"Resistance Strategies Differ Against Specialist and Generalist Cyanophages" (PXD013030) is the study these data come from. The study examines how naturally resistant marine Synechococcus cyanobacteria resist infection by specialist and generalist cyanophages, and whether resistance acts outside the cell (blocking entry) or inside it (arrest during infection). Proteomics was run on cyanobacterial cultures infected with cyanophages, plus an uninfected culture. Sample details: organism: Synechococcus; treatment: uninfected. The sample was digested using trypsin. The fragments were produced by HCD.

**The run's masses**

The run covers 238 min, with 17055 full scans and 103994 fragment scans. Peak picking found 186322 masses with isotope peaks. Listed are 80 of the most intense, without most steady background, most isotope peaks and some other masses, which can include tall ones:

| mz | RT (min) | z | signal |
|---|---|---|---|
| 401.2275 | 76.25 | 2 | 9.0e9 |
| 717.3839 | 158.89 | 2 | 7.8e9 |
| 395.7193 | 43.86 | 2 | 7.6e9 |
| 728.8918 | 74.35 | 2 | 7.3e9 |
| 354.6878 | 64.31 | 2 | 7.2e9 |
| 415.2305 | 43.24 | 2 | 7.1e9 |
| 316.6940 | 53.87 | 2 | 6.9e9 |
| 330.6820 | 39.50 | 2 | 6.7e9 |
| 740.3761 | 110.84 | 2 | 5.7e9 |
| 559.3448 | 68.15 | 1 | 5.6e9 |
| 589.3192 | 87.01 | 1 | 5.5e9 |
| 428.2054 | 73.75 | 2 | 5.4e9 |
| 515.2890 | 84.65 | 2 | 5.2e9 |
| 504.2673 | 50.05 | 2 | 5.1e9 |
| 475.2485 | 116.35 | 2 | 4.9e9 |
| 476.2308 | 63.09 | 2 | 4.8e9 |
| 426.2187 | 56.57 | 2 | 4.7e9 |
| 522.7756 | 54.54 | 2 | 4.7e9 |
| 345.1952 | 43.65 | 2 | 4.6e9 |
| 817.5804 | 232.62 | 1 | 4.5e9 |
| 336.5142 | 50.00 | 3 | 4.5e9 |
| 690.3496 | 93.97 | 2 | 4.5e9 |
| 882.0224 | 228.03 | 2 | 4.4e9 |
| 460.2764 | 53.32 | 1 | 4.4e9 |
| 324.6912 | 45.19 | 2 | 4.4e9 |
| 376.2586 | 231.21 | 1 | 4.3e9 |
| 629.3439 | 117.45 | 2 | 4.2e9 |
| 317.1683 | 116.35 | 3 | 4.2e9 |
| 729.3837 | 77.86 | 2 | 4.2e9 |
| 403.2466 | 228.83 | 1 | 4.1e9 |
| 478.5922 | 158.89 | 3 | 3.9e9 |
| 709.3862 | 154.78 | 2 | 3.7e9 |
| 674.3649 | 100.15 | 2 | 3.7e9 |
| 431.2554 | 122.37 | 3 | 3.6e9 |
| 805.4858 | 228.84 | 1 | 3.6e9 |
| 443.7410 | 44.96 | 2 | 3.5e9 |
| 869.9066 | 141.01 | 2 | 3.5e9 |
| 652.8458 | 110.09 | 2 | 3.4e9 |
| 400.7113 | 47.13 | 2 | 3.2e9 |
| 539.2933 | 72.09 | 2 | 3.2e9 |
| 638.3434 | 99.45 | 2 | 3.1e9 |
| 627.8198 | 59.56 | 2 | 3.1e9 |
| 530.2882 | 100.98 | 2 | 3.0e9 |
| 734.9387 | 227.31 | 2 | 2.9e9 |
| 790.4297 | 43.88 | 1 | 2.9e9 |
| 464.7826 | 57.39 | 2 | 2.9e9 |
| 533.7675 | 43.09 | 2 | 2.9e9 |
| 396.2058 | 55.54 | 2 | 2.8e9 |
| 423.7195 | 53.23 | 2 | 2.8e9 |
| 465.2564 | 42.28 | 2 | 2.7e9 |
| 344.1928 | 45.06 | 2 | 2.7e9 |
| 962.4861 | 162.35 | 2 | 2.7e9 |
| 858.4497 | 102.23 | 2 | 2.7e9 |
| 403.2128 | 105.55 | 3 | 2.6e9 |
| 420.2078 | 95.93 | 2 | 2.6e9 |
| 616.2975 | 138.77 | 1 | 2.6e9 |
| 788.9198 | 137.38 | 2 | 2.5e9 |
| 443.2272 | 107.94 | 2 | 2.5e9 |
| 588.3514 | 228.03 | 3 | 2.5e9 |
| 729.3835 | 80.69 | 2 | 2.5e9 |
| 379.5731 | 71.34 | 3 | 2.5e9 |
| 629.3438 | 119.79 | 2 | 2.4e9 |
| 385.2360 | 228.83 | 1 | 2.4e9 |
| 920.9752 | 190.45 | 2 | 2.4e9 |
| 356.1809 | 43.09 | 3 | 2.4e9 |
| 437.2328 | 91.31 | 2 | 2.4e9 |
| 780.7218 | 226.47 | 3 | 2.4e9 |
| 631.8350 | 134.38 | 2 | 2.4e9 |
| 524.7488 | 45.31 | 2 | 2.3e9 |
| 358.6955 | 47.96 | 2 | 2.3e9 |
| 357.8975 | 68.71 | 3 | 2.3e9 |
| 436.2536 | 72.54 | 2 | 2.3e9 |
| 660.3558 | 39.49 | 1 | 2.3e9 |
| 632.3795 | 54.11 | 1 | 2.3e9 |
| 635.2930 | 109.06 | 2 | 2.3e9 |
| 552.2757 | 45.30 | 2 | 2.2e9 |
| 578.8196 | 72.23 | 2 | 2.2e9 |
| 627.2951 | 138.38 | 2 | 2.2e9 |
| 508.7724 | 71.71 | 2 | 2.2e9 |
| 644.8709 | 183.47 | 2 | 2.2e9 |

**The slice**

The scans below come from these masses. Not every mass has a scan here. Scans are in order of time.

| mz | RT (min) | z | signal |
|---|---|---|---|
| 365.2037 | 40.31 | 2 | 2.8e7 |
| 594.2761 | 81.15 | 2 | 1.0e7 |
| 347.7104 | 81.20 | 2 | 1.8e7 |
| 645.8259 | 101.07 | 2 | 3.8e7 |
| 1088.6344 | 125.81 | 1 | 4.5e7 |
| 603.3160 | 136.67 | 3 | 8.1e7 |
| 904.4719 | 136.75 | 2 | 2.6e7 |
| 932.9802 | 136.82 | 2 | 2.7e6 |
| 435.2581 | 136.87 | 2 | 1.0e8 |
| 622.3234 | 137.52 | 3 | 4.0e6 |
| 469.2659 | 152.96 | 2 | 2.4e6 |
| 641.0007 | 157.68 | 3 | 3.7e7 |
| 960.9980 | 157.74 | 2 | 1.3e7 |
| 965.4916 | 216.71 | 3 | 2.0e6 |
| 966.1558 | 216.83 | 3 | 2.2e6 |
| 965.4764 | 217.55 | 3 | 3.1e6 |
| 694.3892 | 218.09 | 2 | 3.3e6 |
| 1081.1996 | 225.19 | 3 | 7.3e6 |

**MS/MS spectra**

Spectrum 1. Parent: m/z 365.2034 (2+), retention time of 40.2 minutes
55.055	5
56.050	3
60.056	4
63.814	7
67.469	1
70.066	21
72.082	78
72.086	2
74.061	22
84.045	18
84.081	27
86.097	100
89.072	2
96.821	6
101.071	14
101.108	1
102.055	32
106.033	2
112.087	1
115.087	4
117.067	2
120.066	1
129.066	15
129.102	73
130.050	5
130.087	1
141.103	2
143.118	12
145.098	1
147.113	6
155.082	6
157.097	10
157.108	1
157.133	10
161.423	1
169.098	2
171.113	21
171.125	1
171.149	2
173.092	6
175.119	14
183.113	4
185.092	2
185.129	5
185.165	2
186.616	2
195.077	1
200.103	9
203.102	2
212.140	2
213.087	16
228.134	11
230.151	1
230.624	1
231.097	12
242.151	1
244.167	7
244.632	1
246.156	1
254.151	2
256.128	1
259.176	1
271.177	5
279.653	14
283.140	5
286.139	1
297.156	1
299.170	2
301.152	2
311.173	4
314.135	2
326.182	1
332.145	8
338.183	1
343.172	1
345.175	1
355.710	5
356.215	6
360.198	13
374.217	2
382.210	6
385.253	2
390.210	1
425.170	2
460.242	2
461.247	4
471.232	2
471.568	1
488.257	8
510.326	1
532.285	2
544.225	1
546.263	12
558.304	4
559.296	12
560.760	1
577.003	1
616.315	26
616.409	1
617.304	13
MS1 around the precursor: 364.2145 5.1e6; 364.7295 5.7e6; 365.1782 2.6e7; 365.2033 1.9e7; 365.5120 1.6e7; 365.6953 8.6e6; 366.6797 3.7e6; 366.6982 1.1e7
Best candidate: LGAQGQR - confident, 98%
What each peak is:
175.119,y1
360.198,y3
488.257,y4
244.632,y4²⁺
559.296,y5
616.315,y6
171.113,b2
242.151,b3
157.108,y1-H2O
343.172,y3-NH3
471.232,y4-NH3
143.118,a2
84.045,imm(Q-NH3)
86.097,imm(L/I)
101.071,imm(Q)
112.087,imm(R-NH3)

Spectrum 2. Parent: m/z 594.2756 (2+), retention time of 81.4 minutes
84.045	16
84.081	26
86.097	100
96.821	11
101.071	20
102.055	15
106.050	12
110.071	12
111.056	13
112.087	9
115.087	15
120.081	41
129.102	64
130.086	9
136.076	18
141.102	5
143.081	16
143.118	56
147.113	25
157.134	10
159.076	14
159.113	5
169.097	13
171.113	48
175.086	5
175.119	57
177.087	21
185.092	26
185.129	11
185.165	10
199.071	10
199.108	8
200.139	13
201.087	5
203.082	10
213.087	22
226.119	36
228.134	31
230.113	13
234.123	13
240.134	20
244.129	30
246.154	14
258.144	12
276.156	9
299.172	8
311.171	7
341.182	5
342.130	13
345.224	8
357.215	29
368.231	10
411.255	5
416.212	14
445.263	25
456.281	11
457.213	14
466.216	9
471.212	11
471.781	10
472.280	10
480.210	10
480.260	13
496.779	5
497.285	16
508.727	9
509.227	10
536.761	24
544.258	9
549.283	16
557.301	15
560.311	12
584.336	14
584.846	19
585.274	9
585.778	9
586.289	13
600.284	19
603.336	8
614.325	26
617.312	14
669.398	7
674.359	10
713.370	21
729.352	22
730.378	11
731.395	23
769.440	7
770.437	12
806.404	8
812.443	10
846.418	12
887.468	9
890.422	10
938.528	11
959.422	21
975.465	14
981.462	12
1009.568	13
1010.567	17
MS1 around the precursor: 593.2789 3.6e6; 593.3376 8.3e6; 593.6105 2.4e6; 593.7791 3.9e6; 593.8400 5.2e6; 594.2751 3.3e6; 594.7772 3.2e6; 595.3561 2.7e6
Best candidate: DPEDGADLVEK - confident, 99%
What each peak is:
147.113,y1
276.156,y2
603.336,y5
731.395,y7
846.418,y8
975.465,y9
536.761,y10²⁺
213.087,b2
342.130,b3
129.102,y1-H2O
130.086,y1-NH3
258.144,y2-H2O
357.215,y3-H2O
185.092,a2
585.274,parent-H2O²⁺
84.045,imm(E-H2O)
84.081,imm(K-NH3)
86.097,imm(L/I)
102.055,imm(E)
585.778,parent-H2O²⁺+i

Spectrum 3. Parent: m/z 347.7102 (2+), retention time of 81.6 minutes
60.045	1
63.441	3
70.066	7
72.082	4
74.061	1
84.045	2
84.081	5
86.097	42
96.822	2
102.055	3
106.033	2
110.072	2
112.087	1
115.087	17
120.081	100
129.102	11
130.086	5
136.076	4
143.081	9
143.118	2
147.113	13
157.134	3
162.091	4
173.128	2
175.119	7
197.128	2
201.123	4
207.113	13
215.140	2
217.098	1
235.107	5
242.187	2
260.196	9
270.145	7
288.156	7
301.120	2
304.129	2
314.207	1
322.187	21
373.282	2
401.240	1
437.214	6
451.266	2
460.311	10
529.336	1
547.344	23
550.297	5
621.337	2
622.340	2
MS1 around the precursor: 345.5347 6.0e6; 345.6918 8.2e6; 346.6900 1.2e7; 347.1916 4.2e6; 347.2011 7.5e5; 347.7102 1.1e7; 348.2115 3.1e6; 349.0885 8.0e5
Best candidate: no reliable match

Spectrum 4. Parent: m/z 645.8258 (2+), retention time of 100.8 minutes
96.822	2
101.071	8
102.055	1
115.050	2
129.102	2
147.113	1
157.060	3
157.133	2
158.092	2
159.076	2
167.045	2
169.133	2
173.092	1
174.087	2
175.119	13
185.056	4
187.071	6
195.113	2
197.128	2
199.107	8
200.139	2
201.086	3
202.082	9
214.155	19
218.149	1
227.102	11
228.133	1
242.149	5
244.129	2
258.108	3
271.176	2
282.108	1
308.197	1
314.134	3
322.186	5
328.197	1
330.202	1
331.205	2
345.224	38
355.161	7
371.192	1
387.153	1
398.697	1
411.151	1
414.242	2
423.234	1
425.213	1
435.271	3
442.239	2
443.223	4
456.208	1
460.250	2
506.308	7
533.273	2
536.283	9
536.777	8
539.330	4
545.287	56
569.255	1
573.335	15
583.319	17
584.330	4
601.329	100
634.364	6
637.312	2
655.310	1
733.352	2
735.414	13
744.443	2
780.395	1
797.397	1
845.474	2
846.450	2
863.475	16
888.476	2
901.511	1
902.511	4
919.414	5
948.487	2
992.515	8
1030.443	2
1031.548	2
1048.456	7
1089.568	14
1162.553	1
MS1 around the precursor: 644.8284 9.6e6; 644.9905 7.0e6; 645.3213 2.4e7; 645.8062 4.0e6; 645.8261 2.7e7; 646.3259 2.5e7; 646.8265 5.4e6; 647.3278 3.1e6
Best candidate: SNPEQTQALFR - confident, 99%
What each peak is:
175.119,y1
322.186,y2
435.271,y3
506.308,y4
634.364,y5
735.414,y6
863.475,y7
992.515,y8
1089.568,y9
545.287,y9²⁺
202.082,b2
158.092,y1-NH3
846.450,y7-NH3
423.234,y7-H2O²⁺
536.283,y9-H2O²⁺
536.777,y9-NH3²⁺
185.056,b2-NH3
282.108,b3-NH3
411.151,b4-NH3
174.087,a2
637.312,parent-NH3²⁺
355.161,internal PEQ
456.208,internal PEQT
101.071,imm(Q)
102.055,imm(E)

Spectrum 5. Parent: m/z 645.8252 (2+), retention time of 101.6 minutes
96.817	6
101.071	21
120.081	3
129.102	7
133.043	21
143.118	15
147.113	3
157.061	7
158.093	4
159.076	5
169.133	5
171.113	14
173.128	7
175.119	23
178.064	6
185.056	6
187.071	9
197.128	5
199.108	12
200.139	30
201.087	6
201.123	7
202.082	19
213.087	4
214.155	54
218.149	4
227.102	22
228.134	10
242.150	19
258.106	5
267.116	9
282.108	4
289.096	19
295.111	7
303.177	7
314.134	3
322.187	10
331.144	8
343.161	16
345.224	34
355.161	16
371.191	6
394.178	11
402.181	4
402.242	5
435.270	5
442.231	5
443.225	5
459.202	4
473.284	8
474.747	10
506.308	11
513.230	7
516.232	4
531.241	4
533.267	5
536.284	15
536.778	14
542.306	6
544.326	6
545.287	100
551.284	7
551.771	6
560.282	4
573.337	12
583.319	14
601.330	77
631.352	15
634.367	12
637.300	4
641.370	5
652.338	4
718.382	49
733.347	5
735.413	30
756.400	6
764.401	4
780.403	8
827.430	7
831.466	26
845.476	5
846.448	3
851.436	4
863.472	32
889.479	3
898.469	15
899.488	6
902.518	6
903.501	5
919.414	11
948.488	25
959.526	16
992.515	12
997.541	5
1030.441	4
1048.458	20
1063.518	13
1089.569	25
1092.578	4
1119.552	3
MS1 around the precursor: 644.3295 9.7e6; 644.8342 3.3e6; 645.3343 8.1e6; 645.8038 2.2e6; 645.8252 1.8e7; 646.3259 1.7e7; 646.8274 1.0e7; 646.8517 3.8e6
The same precursor as scan 4. Shared peaks include that scan's y3, y4, y5, y6, y7, y8, y9 and y9²⁺.
Best candidate: SNPEQTQALFR - confident, 99%
What each peak is:
175.119,y1
322.187,y2
435.270,y3
506.308,y4
634.367,y5
735.413,y6
863.472,y7
992.515,y8
1089.569,y9
545.287,y9²⁺
202.082,b2
158.093,y1-NH3
718.382,y6-NH3
846.448,y7-NH3
536.284,y9-H2O²⁺
536.778,y9-NH3²⁺
185.056,b2-NH3
282.108,b3-NH3
355.161,internal PEQ
101.071,imm(Q)
120.081,imm(F)

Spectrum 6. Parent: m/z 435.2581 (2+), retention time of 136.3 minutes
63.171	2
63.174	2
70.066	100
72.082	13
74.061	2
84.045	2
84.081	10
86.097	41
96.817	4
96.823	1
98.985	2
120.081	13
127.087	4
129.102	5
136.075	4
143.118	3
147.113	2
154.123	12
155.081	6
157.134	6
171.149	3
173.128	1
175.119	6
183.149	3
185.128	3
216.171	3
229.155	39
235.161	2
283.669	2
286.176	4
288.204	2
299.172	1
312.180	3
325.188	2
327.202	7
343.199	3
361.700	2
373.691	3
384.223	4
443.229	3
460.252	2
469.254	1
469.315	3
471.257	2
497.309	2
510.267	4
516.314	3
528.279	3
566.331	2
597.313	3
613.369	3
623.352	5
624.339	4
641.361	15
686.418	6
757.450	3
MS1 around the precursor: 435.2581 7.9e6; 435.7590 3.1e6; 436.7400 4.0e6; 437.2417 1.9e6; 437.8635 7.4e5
Best candidate: RLEELLP - tentative, 40%; alternatively something unlisted - tentative, 60%
What each peak is:
229.155,y2
528.279,b4
641.361,b5
510.267,b4-H2O
623.352,b5-H2O
624.339,b5-NH3
312.180,b5-H2O²⁺
613.369,a5
70.066,imm(P)
84.045,imm(E-H2O)
86.097,imm(L/I)

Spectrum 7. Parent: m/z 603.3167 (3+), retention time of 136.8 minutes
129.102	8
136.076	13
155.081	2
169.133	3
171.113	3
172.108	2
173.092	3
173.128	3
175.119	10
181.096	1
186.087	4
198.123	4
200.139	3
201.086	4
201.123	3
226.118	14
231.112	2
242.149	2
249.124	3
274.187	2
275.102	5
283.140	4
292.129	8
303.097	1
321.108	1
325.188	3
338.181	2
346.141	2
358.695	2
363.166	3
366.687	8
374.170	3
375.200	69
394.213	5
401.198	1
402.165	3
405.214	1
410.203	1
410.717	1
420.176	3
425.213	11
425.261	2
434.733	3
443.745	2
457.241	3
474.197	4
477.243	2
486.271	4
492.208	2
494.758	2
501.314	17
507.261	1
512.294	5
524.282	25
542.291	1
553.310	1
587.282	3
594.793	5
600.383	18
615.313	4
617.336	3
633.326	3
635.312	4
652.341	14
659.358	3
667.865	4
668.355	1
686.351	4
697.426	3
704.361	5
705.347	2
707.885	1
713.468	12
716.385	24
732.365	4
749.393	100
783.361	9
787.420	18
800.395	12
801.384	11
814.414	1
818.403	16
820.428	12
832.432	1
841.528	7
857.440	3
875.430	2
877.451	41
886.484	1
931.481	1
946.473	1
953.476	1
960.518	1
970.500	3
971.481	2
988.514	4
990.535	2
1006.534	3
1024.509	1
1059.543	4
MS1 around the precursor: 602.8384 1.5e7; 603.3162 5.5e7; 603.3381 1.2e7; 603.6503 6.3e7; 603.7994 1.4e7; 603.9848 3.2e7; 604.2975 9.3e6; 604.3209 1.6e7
Best candidate: EFKVEANIGAPQVSYR - confident, 99%
What each peak is:
175.119,y1
338.181,y2
425.213,y3
524.282,y4
652.341,y5
749.393,y6
375.200,y6²⁺
820.428,y7
410.717,y7²⁺
877.451,y8
990.535,y9
405.214,b3
633.326,b5
704.361,b6
818.403,b7
931.481,b8
988.514,b9
494.758,b9²⁺
1059.543,b10
635.312,y5-NH3
732.365,y6-NH3
366.687,y6-NH3²⁺
486.271,b4-H2O
615.313,b5-H2O
686.351,b6-H2O
800.395,b7-H2O
801.384,b7-NH3
457.241,b8-H2O²⁺
970.500,b9-H2O
971.481,b9-NH3
249.124,a2
960.518,a9
171.113,internal IG
173.092,internal EA-CO
186.087,internal AN
198.123,internal PQ-CO
201.086,internal EA
226.118,internal PQ
242.149,internal IGA
325.188,internal PQV
136.076,imm(Y)

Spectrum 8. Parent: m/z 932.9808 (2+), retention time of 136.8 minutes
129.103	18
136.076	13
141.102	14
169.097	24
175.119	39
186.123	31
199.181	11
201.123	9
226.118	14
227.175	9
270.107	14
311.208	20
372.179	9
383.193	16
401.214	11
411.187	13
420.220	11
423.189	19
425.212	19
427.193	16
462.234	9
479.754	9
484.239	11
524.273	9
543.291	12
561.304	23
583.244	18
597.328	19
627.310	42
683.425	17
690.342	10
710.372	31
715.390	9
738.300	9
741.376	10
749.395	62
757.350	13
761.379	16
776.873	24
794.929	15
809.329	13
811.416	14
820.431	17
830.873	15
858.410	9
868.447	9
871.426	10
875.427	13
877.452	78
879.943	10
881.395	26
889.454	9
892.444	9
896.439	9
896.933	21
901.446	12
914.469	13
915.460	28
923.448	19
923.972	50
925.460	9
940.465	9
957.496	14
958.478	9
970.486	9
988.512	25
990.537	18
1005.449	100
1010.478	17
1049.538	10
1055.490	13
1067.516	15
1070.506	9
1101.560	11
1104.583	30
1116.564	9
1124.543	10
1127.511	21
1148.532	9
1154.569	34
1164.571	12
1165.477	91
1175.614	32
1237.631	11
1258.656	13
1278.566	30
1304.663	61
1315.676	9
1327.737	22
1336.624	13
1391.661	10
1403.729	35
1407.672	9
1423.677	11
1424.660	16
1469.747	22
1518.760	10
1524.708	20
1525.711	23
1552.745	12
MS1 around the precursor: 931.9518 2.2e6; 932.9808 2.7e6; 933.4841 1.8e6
Best candidate: not identified

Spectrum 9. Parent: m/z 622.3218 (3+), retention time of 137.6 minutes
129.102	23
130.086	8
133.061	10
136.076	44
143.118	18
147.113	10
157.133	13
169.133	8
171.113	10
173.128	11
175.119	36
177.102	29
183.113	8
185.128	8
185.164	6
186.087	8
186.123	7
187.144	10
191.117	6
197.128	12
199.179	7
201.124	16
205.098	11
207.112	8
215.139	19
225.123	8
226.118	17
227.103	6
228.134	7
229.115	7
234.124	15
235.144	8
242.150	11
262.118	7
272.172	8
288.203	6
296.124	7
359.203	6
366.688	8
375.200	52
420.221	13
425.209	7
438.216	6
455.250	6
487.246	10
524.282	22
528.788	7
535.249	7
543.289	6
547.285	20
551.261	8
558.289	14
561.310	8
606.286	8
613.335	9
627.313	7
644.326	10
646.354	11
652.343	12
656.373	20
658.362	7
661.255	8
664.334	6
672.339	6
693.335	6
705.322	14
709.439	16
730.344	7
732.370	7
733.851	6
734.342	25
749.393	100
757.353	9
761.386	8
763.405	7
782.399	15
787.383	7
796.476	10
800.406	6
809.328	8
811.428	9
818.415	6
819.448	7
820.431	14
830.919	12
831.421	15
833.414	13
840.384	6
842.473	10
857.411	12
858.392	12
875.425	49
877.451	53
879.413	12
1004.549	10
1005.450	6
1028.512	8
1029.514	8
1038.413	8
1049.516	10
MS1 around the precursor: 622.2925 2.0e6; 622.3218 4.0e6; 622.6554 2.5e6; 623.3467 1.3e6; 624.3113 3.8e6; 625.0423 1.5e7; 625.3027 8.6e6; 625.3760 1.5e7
Best candidate: (+57.02)-EFKVEANIGAPQVSYR - tentative, 50%; alternatively EFK(+57.02)VEANIGAPQVSYR - doubtful, 15%; alternatively E(+57.02)FKVEANIGAPQVSYR - doubtful, 5%; alternatively something unlisted - doubtful, 30%
Too few site-determining ions to place the modification firmly.
What each peak is (best match):
175.119,y1
524.282,y4
652.343,y5
749.393,y6
375.200,y6²⁺
820.431,y7
877.451,y8
761.386,b6
875.425,b7
438.216,b7²⁺
732.370,y6-NH3
366.688,y6-NH3²⁺
543.289,b4-H2O
672.339,b5-H2O
857.411,b7-H2O
858.392,b7-NH3
1028.512,b9-NH3
226.118,internal GAP
242.150,internal IGA
136.076,imm(Y)
1029.514,b9-NH3+i

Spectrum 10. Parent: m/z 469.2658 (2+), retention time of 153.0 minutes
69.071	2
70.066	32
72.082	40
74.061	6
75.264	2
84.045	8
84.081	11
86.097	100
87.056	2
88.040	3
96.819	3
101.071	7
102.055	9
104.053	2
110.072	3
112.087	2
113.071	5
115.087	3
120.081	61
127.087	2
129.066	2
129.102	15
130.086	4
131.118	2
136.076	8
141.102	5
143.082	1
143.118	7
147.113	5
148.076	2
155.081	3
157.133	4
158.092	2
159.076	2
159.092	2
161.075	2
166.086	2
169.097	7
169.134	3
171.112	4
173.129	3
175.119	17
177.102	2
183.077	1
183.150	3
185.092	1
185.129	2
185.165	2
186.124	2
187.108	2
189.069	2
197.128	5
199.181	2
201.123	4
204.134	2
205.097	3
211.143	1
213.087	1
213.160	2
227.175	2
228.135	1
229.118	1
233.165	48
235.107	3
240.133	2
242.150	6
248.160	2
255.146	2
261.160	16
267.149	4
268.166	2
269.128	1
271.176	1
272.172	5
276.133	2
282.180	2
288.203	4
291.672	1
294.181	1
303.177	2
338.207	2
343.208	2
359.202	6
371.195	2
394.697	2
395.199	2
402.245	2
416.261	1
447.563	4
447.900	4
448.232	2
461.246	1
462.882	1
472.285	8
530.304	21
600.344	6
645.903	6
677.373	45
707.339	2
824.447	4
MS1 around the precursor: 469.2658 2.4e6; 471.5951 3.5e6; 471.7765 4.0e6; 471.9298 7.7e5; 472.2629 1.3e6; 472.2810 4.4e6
Best candidate: LFFGALNR - fairly confident, 90%
What each peak is:
175.119,y1
402.245,y3
530.304,y5
677.373,y6
824.447,y7
261.160,b2
158.092,y1-NH3
233.165,a2
101.071,internal GA-CO
129.066,internal GA
157.133,internal AL-CO
177.102,internal FG-CO
185.129,internal AL
205.097,internal FG
228.135,internal LN
242.150,internal GAL
276.133,internal FGA
86.097,imm(L/I)
87.056,imm(N)
112.087,imm(R-NH3)
120.081,imm(F)

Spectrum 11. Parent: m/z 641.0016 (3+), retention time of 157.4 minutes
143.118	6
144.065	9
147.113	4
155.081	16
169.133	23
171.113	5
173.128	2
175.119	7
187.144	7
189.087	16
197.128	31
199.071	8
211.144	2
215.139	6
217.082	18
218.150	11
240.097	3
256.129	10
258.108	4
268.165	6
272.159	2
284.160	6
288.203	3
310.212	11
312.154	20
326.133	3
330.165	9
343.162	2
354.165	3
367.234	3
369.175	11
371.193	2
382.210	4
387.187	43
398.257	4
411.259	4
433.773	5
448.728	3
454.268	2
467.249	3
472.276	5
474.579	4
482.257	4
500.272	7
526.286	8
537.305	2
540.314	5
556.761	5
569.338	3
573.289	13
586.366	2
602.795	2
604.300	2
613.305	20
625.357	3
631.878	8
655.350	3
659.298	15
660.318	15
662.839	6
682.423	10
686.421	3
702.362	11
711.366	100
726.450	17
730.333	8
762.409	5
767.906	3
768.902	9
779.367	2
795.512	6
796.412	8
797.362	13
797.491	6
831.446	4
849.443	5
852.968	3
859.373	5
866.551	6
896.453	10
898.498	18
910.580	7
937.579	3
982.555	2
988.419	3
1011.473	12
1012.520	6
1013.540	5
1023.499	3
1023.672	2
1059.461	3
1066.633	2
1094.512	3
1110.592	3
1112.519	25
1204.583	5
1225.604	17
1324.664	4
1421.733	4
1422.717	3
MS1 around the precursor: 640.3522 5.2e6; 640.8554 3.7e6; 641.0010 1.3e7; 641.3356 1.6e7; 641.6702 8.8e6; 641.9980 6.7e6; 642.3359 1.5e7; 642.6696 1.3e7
Best candidate: DTLGIPVITDVHSPEEAK - confident, 99%
What each peak is:
147.113,y1
218.150,y2
573.289,y5
660.318,y6
896.453,y8
448.728,y8²⁺
1011.473,y9
1112.519,y10
556.761,y10²⁺
1225.604,y11
613.305,y11²⁺
1324.664,y12
662.839,y12²⁺
1421.733,y13
711.366,y13²⁺
767.906,y14²⁺
796.412,y15²⁺
852.968,y16²⁺
217.082,b2
330.165,b3
387.187,b4
500.272,b5
779.367,y7-H2O
1094.512,y10-H2O
604.300,y11-H2O²⁺
702.362,y13-H2O²⁺
199.071,b2-H2O
312.154,b3-H2O
369.175,b4-H2O
482.257,b5-H2O
189.087,a2
472.276,a5
143.118,internal LG-CO
169.133,internal PV-CO
171.113,internal LG
187.144,internal TL-CO
197.128,internal PV
211.144,internal IP
215.139,internal TL
268.165,internal GIP
272.159,internal TLG
310.212,internal IPV
367.234,internal GIPV
411.259,internal PVIT
526.286,internal PVITD
625.357,internal PVITDV

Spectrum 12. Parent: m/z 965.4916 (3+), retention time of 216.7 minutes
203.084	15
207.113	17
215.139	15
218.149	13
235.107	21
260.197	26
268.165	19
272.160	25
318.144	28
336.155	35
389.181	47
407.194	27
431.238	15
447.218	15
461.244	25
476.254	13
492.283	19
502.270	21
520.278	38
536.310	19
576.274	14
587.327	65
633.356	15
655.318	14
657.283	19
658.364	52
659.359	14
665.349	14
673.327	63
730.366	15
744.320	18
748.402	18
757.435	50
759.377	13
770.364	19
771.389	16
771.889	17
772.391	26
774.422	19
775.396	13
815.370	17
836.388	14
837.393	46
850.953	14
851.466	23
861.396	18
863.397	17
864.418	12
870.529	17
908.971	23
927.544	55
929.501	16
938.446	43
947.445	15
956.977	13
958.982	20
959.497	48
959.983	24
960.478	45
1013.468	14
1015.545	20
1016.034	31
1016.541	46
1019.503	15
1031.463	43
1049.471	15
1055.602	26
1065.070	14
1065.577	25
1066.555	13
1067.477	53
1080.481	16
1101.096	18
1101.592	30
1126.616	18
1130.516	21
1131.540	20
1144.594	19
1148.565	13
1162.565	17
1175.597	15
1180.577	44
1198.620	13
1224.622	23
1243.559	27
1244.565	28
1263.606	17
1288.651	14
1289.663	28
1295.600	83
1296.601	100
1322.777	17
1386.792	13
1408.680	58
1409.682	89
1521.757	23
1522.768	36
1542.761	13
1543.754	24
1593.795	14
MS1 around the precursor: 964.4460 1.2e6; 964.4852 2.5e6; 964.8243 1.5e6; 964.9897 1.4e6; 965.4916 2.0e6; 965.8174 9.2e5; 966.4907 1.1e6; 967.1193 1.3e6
Best candidate: GLFSAGQLNGTTGYEEAAAQGLVAGVNAAR with an M+1 precursor - leaning, 65%; alternatively GLFSAGQLN(+0.98)GTTGYEEAAAQGLVAGVNAAR - doubtful, 20%
A deamidated peptide is hard to tell from a heavier isotope of the unmodified one.
What each peak is (best match):
431.238,y4
587.327,y6
658.364,y7
757.435,y8
870.529,y9
927.544,y10
1055.602,y11
1126.616,y12
1288.651,y27²⁺
476.254,b5
774.422,b8
959.497,parent-NH3³⁺

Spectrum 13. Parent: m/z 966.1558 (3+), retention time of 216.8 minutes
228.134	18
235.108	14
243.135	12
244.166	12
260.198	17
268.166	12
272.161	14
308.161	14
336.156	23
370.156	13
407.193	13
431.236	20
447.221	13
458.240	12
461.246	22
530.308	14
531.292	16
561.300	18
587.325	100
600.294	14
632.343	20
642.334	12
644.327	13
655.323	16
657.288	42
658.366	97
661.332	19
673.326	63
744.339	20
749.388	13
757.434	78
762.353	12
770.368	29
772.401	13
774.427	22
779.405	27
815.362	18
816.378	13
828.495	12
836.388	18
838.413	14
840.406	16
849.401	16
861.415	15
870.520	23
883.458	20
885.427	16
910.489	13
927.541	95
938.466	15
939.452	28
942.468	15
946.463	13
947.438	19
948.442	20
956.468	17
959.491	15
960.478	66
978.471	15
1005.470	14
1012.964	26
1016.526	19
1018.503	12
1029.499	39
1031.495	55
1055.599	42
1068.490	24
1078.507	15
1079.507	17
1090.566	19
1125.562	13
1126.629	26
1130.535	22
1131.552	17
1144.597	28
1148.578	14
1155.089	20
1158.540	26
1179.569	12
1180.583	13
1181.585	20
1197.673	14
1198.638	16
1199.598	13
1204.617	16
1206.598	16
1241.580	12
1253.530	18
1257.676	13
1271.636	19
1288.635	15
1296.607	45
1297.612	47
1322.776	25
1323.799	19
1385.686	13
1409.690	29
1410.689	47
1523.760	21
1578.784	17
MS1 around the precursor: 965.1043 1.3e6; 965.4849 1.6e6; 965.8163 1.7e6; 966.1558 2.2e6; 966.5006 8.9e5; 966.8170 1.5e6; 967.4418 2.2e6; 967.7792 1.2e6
Best candidate: GLFSAGQLN(+0.98)GTTGYEEAAAQGLVAGVNAAR with an M+2 precursor - leaning, 65%; alternatively GLFSAGQLNGTTGYEEAAAQGLVAGVNAAR with an M+3 precursor - doubtful, 25%
A deamidated peptide is hard to tell from a heavier isotope of the unmodified one.
What each peak is (best match):
431.236,y4
530.308,y5
587.325,y6
658.366,y7
757.434,y8
870.520,y9
927.541,y10
1055.599,y11
1126.629,y12
1197.673,y13
1181.585,y24²⁺
661.332,b7
774.427,b8
946.463,b10
1148.578,b12
1410.689,y29-NH3²⁺
458.240,b5-H2O
1029.499,b11-H2O
1130.535,b12-H2O
1131.552,b12-NH3
959.491,parent-H2O³⁺
228.134,internal VAG

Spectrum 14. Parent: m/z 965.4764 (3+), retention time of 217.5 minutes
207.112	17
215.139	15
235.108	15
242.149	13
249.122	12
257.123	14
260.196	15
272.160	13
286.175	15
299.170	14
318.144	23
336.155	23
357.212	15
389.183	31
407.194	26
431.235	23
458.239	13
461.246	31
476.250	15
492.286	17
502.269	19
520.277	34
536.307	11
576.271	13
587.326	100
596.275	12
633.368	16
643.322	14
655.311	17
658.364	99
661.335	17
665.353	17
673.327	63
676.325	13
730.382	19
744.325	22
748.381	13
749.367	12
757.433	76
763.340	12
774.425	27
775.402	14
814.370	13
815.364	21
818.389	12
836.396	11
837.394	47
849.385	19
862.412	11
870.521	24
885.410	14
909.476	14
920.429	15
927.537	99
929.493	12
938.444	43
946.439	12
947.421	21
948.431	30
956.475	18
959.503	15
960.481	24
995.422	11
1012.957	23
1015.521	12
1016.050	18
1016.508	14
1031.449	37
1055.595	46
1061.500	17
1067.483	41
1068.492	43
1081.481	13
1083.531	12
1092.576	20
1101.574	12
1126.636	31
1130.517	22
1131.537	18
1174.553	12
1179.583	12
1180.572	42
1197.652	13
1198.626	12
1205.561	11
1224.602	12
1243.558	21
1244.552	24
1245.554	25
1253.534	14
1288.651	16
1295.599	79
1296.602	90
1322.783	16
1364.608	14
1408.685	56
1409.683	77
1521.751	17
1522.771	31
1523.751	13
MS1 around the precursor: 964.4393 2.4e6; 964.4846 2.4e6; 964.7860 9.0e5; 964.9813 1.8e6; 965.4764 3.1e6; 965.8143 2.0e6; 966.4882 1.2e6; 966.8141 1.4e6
Best candidate: GLFSAGQLN(+0.98)GTTGYEEAAAQGLVAGVNAAR - leaning, 75%; alternatively something unlisted - doubtful, 25%
What each peak is:
431.235,y4
587.326,y6
658.364,y7
757.433,y8
870.521,y9
927.537,y10
1055.595,y11
1126.636,y12
1197.652,y13
476.250,b5
661.335,b7
774.425,b8
458.239,b5-H2O
643.322,b7-H2O
1131.537,b12-NH3
257.123,internal AGQ
299.170,internal GQL

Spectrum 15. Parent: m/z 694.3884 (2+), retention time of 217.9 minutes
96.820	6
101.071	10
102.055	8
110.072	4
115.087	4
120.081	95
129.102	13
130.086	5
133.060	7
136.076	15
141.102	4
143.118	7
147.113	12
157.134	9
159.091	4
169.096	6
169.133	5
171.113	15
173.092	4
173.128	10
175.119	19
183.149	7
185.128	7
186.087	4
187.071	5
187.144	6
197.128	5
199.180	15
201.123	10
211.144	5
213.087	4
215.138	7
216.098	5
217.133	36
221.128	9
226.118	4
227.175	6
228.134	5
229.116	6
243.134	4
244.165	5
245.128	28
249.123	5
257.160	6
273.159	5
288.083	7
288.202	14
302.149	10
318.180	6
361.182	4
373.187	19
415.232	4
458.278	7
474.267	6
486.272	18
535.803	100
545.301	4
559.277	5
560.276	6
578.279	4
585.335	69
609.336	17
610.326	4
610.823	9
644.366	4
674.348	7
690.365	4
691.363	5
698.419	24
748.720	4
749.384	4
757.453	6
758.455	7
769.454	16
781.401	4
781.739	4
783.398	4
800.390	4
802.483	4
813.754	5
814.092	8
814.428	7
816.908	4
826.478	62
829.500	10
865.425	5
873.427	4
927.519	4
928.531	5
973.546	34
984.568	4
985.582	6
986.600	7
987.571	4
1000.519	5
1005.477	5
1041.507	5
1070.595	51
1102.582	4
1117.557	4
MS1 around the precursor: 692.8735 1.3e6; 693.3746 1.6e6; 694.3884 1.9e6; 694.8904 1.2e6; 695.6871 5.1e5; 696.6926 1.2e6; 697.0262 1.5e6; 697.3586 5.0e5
Best candidate: IGFPFGALPAELR - confident, 99%
What each peak is:
175.119,y1
288.202,y2
585.335,y5
698.419,y6
769.454,y7
826.478,y8
973.546,y9
1070.595,y10
535.803,y10²⁺
609.336,y11²⁺
171.113,b2
318.180,b3
415.232,b4
690.365,b7
143.118,a2
141.102,internal PA-CO
157.134,internal AL-CO
169.096,internal PA
183.149,internal LP-CO
185.128,internal AL
211.144,internal LP
215.138,internal EL-CO
217.133,internal FP-CO
243.134,internal EL
245.128,internal FP
302.149,internal GFP
373.187,internal PFGA
486.272,internal PFGAL
102.055,imm(E)
120.081,imm(F)

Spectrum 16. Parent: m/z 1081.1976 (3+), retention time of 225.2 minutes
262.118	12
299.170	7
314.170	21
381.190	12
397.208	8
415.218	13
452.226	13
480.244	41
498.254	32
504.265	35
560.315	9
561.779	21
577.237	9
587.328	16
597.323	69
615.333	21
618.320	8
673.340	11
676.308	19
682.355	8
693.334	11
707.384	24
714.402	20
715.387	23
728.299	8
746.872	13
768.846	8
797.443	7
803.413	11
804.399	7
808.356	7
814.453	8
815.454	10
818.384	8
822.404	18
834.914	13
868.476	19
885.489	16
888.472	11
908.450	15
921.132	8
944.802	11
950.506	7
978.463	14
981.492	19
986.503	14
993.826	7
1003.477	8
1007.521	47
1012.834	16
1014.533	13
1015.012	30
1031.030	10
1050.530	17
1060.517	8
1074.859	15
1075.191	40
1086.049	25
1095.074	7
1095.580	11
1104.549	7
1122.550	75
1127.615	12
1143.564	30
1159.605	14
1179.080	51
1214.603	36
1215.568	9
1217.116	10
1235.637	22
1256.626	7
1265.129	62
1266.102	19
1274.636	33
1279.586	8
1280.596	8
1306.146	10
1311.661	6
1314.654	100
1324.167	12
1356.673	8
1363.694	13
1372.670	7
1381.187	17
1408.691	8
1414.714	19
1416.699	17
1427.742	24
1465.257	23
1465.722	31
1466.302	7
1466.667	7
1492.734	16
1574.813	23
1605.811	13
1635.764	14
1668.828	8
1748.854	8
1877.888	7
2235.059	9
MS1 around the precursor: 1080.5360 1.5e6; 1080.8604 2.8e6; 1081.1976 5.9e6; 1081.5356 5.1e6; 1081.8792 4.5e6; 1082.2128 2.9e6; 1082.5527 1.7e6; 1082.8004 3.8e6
Best candidate: GFGFANVDDEKVADAVIEQLN(+0.98)GKDFGGSALR with an M+1 precursor - fairly confident, 90%
What each peak is:
560.315,y6
707.384,y7
822.404,y8
950.506,y9
1007.521,y10
504.265,y10²⁺
1122.550,y11
561.779,y11²⁺
1235.637,y12
618.320,y12²⁺
1363.694,y13
682.355,y13²⁺
1492.734,y14
746.872,y14²⁺
1605.811,y15
803.413,y15²⁺
888.472,y17²⁺
981.492,y19²⁺
1031.030,y20²⁺
1095.074,y21²⁺
1159.605,y22²⁺
1217.116,y23²⁺
1274.636,y24²⁺
1324.167,y25²⁺
1381.187,y26²⁺
1416.699,y27²⁺
993.826,y28³⁺
1012.834,y29³⁺
262.118,b3
693.334,b7
808.356,b8
1279.586,b12
768.846,b15²⁺
1635.764,b16
818.384,b16²⁺
1748.854,b17
1877.888,b18
1003.477,b19²⁺
804.399,y8-H2O
1104.549,y11-H2O
673.340,y13-H2O²⁺
1266.102,y24-NH3²⁺
1372.670,y26-NH3²⁺
577.237,b6-NH3
676.308,b7-NH3
1074.859,parent-H2O³⁺
1075.191,parent-NH3³⁺
1095.580,y21²⁺+i
1280.596,b12+i

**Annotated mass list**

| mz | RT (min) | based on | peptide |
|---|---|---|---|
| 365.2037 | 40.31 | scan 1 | LGAQGQR |
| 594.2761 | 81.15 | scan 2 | DPEDGADLVEK |
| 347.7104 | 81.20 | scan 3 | no label |
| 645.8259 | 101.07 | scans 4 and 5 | SNPEQTQALFR |
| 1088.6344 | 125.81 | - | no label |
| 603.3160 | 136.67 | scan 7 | EFKVEANIGAPQVSYR |
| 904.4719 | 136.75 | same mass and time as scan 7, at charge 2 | EFKVEANIGAPQVSYR |
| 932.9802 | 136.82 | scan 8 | no label |
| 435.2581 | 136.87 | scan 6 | RLEELLP (only a guess) |
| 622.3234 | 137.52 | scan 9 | (+57.02)-EFKVEANIGAPQVSYR (only a guess) |
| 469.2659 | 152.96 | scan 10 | LFFGALNR |
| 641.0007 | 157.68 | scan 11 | DTLGIPVITDVHSPEEAK |
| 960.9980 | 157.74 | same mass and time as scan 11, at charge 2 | DTLGIPVITDVHSPEEAK |
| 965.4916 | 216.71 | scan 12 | GLFSAGQLNGTTGYEEAAAQGLVAGVNAAR with an M+1 precursor (uncertain) |
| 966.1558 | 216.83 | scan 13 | GLFSAGQLN(+0.98)GTTGYEEAAAQGLVAGVNAAR with an M+2 precursor (uncertain) |
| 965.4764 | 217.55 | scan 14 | GLFSAGQLN(+0.98)GTTGYEEAAAQGLVAGVNAAR (uncertain) |
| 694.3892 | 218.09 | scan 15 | IGFPFGALPAELR |
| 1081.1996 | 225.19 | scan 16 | GFGFANVDDEKVADAVIEQLN(+0.98)GKDFGGSALR with an M+1 precursor |